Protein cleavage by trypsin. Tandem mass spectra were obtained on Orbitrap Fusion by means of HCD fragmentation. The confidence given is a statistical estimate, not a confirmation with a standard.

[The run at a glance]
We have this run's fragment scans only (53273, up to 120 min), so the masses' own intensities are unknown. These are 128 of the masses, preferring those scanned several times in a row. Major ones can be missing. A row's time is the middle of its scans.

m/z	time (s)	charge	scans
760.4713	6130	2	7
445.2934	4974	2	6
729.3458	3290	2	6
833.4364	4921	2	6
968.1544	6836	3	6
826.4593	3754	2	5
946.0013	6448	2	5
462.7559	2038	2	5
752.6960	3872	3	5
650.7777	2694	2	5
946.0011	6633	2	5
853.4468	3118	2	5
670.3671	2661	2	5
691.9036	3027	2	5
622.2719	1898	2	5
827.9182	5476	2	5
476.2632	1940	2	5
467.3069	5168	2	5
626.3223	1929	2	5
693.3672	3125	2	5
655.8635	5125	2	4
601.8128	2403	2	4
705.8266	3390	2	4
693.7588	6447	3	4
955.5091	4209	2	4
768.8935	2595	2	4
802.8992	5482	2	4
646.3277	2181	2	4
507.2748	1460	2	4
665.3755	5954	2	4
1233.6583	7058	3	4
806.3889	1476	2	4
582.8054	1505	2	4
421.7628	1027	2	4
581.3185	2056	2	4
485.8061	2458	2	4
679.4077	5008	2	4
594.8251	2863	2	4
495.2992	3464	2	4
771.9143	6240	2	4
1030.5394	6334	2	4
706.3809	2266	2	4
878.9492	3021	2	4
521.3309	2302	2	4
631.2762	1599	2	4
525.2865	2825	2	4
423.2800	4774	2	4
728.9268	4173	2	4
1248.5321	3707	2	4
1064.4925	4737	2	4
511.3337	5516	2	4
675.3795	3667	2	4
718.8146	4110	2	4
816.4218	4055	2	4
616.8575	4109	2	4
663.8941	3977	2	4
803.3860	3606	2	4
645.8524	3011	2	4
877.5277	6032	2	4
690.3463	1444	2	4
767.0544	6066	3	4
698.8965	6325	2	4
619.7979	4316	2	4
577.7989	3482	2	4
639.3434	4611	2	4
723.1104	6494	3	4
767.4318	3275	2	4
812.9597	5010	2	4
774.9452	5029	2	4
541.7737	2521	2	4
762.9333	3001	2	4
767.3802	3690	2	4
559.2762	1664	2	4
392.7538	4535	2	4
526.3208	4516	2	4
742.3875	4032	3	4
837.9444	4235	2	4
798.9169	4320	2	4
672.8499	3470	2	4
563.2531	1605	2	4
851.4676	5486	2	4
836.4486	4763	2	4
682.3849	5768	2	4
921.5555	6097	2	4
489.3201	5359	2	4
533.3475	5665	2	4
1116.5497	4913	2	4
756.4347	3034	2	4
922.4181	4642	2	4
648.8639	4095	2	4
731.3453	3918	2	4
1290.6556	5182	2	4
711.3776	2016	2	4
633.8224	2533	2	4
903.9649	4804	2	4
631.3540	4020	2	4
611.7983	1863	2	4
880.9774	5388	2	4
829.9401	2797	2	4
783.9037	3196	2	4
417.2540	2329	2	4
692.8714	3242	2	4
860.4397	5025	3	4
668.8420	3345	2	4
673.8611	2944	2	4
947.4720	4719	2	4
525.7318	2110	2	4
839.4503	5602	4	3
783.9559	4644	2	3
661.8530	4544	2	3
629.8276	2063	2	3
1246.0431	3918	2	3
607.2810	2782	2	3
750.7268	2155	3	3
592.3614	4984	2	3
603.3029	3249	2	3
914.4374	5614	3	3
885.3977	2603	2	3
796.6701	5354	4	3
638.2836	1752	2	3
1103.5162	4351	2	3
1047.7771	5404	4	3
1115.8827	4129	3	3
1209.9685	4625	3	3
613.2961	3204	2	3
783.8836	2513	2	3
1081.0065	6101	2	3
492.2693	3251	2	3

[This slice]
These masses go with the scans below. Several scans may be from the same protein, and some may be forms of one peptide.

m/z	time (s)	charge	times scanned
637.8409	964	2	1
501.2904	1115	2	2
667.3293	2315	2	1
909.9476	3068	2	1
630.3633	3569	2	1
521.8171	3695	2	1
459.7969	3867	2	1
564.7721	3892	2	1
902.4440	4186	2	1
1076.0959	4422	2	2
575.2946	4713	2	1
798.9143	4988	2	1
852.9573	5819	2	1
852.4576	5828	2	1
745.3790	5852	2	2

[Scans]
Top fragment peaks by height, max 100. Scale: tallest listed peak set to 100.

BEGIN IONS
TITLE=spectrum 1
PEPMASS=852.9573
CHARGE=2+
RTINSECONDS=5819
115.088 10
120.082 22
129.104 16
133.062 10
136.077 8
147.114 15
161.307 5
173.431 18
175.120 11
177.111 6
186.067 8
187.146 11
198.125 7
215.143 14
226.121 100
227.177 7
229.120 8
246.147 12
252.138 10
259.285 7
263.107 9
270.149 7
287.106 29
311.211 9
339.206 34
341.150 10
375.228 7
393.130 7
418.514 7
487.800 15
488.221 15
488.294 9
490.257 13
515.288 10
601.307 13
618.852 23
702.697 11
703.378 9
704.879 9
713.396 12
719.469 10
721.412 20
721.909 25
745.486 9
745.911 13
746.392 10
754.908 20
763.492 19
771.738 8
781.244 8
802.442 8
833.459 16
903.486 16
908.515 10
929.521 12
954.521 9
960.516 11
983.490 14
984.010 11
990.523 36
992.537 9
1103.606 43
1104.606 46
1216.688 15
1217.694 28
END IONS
Fragment ions:
  147.114 y1
  375.228 y3
  490.257 y4
  703.378 y6
  903.486 y8
  990.523 y9
  1103.606 y10
  1216.688 y11
  721.412 y13++
  263.107 b2
  488.221 b4
  601.307 b5
  129.104 y1-H2O
  339.206 int PQI
  341.150 int DPQ
  120.082 imm F
  721.909 y13++ isotope
  1104.606 y10 isotope
  1217.694 y11 isotope
First choice: FDPQILSSLNVDDLK via the M+1 peak - 99%

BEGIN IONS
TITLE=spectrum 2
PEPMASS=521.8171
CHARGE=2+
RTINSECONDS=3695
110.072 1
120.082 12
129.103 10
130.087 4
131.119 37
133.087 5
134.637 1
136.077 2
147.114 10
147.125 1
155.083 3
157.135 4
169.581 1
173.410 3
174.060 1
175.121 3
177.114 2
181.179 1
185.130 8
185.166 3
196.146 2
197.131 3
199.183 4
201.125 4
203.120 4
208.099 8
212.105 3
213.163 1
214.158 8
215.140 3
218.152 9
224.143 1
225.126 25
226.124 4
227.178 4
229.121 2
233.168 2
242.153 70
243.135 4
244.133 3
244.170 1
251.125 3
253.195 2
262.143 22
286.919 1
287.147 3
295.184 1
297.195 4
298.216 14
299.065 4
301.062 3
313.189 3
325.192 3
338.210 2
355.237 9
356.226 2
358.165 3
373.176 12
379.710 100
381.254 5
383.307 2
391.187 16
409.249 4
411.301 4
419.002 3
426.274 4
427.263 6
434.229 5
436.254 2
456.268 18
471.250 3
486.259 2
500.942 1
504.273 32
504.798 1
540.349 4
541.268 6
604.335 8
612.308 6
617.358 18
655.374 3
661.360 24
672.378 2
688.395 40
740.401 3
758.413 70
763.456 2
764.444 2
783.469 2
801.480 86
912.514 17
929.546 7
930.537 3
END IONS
Fragment ions:
  147.114 y1
  262.143 y2
  391.187 y3
  504.273 y4
  617.358 y5
  688.395 y6
  801.480 y7
  929.546 y8
  242.153 b2
  355.237 b3
  426.274 b4
  129.103 y1-H2O
  130.087 y1-NH3
  244.133 y2-H2O
  373.176 y3-H2O
  486.259 y4-H2O
  783.469 y7-H2O
  912.514 y8-NH3
  456.268 y8-H2O++
  224.143 b2-H2O
  225.126 b2-NH3
  338.210 b3-NH3
  409.249 b4-NH3
  214.158 a2
  157.135 int LA-CO
  185.130 int LA
  199.183 int IL-CO
  215.140 int LE-CO
  227.178 int IL
  243.135 int LE
  298.216 int LAI
  313.189 int QLA
  358.165 int LED
  411.301 int LAIL
  427.263 int AILE
  471.250 int ILED
First choice: LQLAILEDK - 99%

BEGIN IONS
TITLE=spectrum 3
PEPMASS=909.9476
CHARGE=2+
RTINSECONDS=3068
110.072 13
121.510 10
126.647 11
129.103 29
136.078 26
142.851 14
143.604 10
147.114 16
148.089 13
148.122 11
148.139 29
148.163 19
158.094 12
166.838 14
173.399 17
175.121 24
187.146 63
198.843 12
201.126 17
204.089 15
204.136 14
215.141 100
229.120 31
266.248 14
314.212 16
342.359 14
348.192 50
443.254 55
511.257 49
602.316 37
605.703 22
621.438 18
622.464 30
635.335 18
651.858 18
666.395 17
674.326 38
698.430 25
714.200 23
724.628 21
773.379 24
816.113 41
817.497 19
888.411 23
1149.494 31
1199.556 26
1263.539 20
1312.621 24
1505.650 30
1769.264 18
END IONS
Fragment ions:
  147.114 y1
  204.136 y2
  348.192 y4
  511.257 y5
  674.326 y6
  773.379 y7
  888.411 y8
  1149.494 y10
  1263.539 y11
  1505.650 y13
  215.141 b2
  314.212 b3
  443.254 b4
  129.103 y1-H2O
  1312.621 y12-CH4SO
  187.146 a2
  201.126 int VE-CO
  229.120 int VE
  136.078 imm Y
First choice: TLVEINNM[+15.9949]DVYYGSGK - 99%

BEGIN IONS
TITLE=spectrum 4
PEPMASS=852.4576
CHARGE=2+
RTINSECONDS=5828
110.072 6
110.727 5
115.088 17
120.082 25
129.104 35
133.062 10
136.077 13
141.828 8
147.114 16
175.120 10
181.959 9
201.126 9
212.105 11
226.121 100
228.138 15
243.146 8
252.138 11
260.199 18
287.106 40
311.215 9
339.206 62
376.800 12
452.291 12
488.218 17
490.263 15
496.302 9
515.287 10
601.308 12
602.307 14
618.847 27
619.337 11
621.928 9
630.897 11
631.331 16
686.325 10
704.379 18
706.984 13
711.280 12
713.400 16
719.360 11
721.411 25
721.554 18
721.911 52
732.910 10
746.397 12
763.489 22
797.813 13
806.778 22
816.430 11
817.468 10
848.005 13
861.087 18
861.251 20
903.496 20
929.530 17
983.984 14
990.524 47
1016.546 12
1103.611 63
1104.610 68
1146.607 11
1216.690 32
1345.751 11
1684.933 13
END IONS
Fragment ions:
  147.114 y1
  260.199 y2
  490.263 y4
  903.496 y8
  990.524 y9
  1103.611 y10
  1216.690 y11
  721.411 y13++
  488.218 b4
  601.308 b5
  129.104 y1-H2O
  339.206 int PQI
  452.291 int PQIL
  120.082 imm F
  1104.610 y10 isotope
First choice: FDPQILSSLNVDDLK - 99%

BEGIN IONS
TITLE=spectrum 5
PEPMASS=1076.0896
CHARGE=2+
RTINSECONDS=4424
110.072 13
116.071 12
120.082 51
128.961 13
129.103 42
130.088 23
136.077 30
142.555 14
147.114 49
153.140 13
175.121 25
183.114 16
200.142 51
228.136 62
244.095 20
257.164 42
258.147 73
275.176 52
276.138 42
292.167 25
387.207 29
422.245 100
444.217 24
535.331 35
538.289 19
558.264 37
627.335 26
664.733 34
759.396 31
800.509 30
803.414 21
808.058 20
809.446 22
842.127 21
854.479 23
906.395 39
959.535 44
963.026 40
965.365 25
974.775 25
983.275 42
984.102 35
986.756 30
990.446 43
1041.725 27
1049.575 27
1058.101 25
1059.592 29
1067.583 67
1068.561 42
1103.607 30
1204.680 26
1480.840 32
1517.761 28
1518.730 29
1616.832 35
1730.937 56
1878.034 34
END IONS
Fragment ions:
  147.114 y1
  275.176 y2
  422.245 y3
  535.331 y4
  1204.680 y10
  1480.840 y12
  854.479 y14++
  228.136 b2
  444.217 b4
  558.264 b5
  1103.607 b9
  1517.761 b13
  759.396 b13++
  1616.832 b14
  129.103 y1-H2O
  130.088 y1-NH3
  257.164 y2-H2O
  258.147 y2-NH3
  200.142 a2
  1067.583 prec-NH3++
  244.095 int EN
  276.138 int FQ
  120.082 imm F
  136.077 imm Y
First choice: NLSENIYLRPTSEVLFQK - 99%

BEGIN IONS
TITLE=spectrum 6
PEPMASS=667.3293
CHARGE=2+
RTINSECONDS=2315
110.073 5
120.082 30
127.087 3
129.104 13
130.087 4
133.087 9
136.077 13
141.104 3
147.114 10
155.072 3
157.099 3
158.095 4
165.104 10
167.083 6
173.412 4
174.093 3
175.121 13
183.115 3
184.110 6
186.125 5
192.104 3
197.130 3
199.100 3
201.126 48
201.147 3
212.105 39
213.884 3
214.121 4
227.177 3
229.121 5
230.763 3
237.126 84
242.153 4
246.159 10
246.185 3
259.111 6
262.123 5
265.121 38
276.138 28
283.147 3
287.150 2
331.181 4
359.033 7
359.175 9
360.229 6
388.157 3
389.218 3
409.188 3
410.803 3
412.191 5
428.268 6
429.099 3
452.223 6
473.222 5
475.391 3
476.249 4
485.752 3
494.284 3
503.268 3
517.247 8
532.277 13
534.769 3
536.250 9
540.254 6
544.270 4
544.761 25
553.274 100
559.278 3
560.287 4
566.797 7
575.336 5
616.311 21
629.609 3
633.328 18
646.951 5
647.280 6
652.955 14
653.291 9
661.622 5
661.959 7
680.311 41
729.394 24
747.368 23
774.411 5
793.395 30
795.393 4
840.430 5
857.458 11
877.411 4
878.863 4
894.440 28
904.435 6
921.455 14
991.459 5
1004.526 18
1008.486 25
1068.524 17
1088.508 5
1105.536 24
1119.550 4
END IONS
Fragment ions:
  147.114 y1
  246.185 y2
  360.229 y3
  532.277 y5
  633.328 y6
  747.368 y7
  894.440 y8
  1008.486 y9
  1105.536 y10
  553.274 y10++
  229.121 b2
  129.104 y1-H2O
  130.087 y1-NH3
  877.411 y8-NH3
  991.459 y9-NH3
  1088.508 y10-NH3
  544.270 y10-H2O++
  544.761 y10-NH3++
  201.126 a2
  359.175 int PNF
  473.222 int PNFN
  120.082 imm F
First choice: DLPNFNTGDNVK - 99%

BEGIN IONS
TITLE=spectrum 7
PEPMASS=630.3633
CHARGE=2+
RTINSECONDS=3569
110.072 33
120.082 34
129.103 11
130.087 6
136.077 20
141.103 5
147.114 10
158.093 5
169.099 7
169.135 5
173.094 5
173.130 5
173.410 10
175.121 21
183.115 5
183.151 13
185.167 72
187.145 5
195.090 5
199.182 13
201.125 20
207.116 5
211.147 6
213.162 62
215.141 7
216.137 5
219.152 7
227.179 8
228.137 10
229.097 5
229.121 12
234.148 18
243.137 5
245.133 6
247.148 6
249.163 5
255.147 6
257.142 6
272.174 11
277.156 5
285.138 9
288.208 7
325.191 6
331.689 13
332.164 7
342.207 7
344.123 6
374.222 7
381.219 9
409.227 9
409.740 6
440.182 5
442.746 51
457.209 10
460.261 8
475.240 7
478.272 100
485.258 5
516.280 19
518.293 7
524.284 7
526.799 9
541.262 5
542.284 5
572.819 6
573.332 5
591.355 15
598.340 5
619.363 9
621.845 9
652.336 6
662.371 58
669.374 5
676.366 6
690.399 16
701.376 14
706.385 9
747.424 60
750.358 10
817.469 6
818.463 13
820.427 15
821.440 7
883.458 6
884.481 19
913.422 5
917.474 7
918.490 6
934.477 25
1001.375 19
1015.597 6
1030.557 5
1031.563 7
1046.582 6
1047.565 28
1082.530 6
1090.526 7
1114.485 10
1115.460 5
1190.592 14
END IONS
Fragment ions:
  147.114 y1
  234.148 y2
  381.219 y3
  478.272 y4
  591.355 y5
  706.385 y6
  820.427 y7
  934.477 y8
  1047.565 y9
  524.284 y9++
  213.162 b2
  129.103 y1-H2O
  130.087 y1-NH3
  216.137 y2-H2O
  460.261 y4-H2O
  652.336 b6-NH3
  185.167 a2
  621.845 prec-NH3++
  332.164 int PFS
  344.123 int NND
  457.209 int LNND
  120.082 imm F
First choice: VLLNNDIPFSK - 99%
Further peaks fit a co-eluting peptide: DLFHGATFVPR (2+), giving y1 175.121, b2 229.121, y2 272.174, y5 619.363, y6 690.399, y7 747.424, y8 884.481

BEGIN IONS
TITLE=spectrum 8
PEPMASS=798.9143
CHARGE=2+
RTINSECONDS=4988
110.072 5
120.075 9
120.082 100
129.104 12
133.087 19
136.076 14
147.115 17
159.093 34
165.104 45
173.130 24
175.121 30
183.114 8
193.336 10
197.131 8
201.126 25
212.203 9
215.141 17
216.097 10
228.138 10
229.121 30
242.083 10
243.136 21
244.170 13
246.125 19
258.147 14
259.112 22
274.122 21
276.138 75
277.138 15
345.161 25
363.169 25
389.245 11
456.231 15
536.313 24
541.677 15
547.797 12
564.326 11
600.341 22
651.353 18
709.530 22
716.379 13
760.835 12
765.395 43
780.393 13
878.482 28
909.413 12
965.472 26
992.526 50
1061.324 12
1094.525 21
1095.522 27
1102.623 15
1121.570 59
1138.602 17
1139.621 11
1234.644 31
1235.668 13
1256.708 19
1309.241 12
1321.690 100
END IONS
Fragment ions:
  175.121 y1
  651.353 y5
  765.395 y6
  878.482 y7
  992.526 y8
  1121.570 y9
  1321.690 y11
  276.138 b2
  363.169 b3
  716.379 y12-H2O++
  259.112 b2-NH3
  345.161 b3-H2O
  173.130 int SL-CO
  183.114 int SL-H2O
  201.126 int SL
  215.141 int LE-CO
  228.138 int NL
  243.136 int LE
  120.082 imm F
First choice: FQSLENLNSFIER - 99%

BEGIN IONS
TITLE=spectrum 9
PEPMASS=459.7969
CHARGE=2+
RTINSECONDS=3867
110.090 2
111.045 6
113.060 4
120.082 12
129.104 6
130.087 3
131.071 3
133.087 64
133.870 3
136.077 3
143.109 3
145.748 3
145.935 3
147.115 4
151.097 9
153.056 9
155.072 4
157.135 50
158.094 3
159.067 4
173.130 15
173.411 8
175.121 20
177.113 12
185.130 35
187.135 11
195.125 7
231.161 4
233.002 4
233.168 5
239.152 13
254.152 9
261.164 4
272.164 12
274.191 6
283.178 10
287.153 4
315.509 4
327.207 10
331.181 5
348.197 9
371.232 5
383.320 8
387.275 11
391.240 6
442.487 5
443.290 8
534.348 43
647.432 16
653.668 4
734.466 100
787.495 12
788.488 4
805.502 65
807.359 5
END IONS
Fragment ions:
  175.121 y1
  274.191 y2
  387.275 y3
  534.348 y4
  647.432 y5
  734.466 y6
  805.502 y7
  185.130 b2
  272.164 b3
  158.094 y1-NH3
  787.495 y7-H2O
  254.152 b3-H2O
  157.135 a2
  233.168 int LF-CO
  261.164 int LF
  348.197 int SLF
  120.082 imm F
First choice: IASLFLVR - 99%

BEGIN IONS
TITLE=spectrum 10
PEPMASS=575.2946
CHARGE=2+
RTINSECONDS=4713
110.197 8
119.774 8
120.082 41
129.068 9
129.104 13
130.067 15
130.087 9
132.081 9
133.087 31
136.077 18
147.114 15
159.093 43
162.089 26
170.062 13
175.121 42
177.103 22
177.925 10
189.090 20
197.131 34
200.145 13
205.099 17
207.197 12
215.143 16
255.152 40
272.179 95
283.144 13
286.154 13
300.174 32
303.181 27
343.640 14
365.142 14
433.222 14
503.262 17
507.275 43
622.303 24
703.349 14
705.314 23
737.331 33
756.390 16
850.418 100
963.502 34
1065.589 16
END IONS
Fragment ions:
  175.121 y1
  303.181 y2
  507.275 y4
  622.303 y5
  737.331 y6
  850.418 y7
  963.502 y8
  300.174 b2
  286.154 y2-NH3
  272.179 a2
  177.103 int FG-CO
  205.099 int FG
  120.082 imm F
  159.093 imm W
First choice: WLIDDFGQR - 99%

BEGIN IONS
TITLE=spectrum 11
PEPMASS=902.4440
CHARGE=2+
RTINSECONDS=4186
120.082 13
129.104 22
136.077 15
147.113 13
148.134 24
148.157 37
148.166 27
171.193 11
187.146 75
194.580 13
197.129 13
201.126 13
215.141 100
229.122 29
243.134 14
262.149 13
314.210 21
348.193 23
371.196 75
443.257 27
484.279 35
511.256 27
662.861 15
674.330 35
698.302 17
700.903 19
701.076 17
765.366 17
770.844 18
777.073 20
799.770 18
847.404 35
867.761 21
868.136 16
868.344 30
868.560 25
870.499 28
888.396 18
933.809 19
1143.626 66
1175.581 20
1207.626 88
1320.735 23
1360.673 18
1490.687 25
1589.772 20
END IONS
Fragment ions:
  147.113 y1
  348.193 y4
  511.256 y5
  674.330 y6
  888.396 y8
  215.141 b2
  314.210 b3
  443.257 b4
  129.104 y1-H2O
  197.129 b2-H2O
  187.146 a2
  136.077 imm Y
First choice: TLVEINNMDVYYGSGK via the M+1 peak - 60% or TLVEIN[+0.9840]NMDVYYGSGK - 15% or TLVEINN[+0.9840]MDVYYGSGK - 10%

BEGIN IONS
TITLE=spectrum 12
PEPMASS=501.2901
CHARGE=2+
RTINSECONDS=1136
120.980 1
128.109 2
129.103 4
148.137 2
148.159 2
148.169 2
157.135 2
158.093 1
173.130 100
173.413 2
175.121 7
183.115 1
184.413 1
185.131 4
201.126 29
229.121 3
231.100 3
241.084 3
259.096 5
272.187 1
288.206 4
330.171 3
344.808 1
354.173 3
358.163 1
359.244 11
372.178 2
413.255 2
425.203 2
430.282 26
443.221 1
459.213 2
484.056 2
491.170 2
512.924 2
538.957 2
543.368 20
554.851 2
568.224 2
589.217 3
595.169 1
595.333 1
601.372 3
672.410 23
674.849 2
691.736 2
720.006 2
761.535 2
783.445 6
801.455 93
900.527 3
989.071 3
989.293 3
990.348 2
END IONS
Fragment ions:
  175.121 y1
  288.206 y2
  359.244 y3
  430.282 y4
  543.368 y5
  272.187 y5++
  672.410 y6
  801.455 y7
  900.527 y8
  201.126 b2
  330.171 b3
  459.213 b4
  158.093 y1-NH3
  413.255 y4-NH3
  783.445 y7-H2O
  183.115 b2-H2O
  173.130 a2
  157.135 int IA-CO
  185.131 int IA
  229.121 int VE
  231.100 int EE-CO
  241.084 int EE-H2O
  259.096 int EE
  358.163 int VEE
  372.178 int EEI
  443.221 int EEIA
First choice: TVEEIAALR - 99%

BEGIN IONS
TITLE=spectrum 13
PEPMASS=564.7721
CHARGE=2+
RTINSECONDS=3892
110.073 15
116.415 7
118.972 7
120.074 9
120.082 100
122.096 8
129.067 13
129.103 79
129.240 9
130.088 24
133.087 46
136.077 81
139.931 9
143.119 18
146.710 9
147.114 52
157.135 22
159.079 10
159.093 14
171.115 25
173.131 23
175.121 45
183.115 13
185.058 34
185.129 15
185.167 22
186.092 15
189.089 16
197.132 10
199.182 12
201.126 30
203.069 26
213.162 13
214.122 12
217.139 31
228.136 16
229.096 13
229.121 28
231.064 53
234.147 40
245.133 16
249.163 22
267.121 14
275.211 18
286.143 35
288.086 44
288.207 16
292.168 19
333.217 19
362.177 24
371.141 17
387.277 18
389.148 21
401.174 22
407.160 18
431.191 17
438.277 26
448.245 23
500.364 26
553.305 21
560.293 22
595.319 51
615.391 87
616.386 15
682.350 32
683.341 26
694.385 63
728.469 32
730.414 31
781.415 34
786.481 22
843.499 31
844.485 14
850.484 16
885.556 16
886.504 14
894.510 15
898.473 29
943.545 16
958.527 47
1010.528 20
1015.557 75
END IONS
Fragment ions:
  147.114 y1
  234.147 y2
  333.217 y3
  448.245 y4
  595.319 y5
  694.385 y6
  898.473 y8
  231.064 b2
  288.086 b3
  129.103 y1-H2O
  130.088 y1-NH3
  203.069 a2
  362.177 int VFD
  120.082 imm F
First choice: DDGFVFDVSK - 99%

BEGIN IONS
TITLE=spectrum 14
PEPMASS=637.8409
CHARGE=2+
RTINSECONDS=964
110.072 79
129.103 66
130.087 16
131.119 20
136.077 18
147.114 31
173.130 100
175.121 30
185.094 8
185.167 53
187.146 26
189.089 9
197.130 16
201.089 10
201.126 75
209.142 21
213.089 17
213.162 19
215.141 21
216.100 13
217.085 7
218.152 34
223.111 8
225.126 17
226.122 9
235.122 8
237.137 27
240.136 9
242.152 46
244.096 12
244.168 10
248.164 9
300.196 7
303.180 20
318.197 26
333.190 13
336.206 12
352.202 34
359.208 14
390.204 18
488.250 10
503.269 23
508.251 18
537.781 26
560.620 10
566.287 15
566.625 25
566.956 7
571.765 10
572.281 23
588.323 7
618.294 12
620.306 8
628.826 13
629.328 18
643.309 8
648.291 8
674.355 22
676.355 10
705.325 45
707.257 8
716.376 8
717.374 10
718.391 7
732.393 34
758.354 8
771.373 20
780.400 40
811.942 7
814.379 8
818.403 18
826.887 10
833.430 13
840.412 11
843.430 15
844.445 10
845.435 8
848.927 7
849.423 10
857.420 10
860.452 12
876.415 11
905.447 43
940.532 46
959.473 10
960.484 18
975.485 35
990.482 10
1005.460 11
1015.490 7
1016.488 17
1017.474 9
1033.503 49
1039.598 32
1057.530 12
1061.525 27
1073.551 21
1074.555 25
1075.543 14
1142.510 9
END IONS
Fragment ions:
  147.114 y1
  218.152 y2
  732.393 y7
  860.452 y8
  975.485 y9
  488.250 y9++
  1074.555 y10
  537.781 y10++
  201.126 b2
  300.196 b3
  843.430 b8
  1057.530 b10
  129.103 y1-H2O
  130.087 y1-NH3
  173.130 a2
  629.328 prec-NH3++
First choice: SLVDQGDKVDAK - 99%

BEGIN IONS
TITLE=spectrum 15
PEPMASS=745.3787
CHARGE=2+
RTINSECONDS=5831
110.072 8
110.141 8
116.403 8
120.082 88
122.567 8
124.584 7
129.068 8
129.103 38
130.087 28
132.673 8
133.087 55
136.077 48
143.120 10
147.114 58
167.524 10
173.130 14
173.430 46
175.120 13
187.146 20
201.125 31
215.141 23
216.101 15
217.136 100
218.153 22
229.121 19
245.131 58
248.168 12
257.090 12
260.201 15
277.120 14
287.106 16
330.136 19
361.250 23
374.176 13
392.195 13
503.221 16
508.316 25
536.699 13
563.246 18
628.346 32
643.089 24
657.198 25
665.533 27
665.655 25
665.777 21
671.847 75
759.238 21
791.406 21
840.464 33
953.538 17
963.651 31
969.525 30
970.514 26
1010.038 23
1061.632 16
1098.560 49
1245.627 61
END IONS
Fragment ions:
  147.114 y1
  260.201 y2
  361.250 y3
  508.316 y4
  840.464 y7
  969.525 y8
  1098.560 y9
  1245.627 y10
  671.847 y11++
  245.131 b2
  392.195 b3
  129.103 y1-H2O
  130.087 y1-NH3
  503.221 b4-H2O
  217.136 a2
  187.146 int TI-CO
  215.141 int TI
  277.120 int FE
  374.176 int PFE
  120.082 imm F
First choice: FPFEEGQFFTIK - 99%

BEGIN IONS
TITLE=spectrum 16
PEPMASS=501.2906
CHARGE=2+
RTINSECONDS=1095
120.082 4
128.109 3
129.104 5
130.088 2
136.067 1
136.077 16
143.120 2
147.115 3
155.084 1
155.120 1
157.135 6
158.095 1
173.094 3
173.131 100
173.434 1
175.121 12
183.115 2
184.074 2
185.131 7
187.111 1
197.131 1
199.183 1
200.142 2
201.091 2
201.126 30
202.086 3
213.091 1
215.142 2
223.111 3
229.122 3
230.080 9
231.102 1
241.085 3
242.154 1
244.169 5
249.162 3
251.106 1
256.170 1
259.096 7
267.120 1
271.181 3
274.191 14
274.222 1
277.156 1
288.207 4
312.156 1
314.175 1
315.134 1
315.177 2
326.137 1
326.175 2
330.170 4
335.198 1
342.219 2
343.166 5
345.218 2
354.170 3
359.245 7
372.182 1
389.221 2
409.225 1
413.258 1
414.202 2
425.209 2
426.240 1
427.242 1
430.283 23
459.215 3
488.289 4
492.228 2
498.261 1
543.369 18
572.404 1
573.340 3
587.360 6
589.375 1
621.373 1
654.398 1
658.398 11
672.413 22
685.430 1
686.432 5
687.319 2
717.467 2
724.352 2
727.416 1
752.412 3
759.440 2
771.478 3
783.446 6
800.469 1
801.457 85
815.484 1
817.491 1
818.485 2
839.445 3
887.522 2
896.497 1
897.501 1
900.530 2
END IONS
The same precursor as scan 12. The peaks in common include that scan's y1, y2, y3, y4, y5, y6, y7 and y8.
Fragment ions:
  175.121 y1
  288.207 y2
  359.245 y3
  430.283 y4
  543.369 y5
  672.413 y6
  801.457 y7
  900.530 y8
  201.126 b2
  330.170 b3
  459.215 b4
  158.095 y1-NH3
  271.181 y2-NH3
  342.219 y3-NH3
  413.258 y4-NH3
  654.398 y6-H2O
  783.446 y7-H2O
  183.115 b2-H2O
  312.156 b3-H2O
  173.131 a2
  157.135 int IA-CO
  185.131 int IA
  229.122 int VE
  231.102 int EE-CO
  241.085 int EE-H2O
  256.170 int IAA
  259.096 int EE
  314.175 int EIA
  354.170 int EEI-H2O
  372.182 int EEI
First choice: TVEEIAALR - 99%
Further peaks fit a co-eluting peptide: NDLAVVDVR (2+), giving b2 230.080, y2 274.191, b3 343.166, y3 389.221, b4 414.202, y4 488.289, y5 587.360, y6 658.398, y7 771.478

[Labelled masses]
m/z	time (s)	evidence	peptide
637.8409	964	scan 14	SLVDQGDKVDAK
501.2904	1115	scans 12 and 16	TVEEIAALR
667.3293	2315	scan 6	DLPNFNTGDNVK
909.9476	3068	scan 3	TLVEINNM[+15.9949]DVYYGSGK
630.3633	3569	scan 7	VLLNNDIPFSK
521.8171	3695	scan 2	LQLAILEDK
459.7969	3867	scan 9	IASLFLVR
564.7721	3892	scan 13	DDGFVFDVSK
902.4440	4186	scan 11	TLVEINNMDVYYGSGK via the M+1 peak (uncertain)
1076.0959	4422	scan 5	NLSENIYLRPTSEVLFQK
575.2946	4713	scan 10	WLIDDFGQR
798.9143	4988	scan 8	FQSLENLNSFIER
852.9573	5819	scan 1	FDPQILSSLNVDDLK via the M+1 peak
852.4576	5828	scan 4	FDPQILSSLNVDDLK
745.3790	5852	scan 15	FPFEEGQFFTIK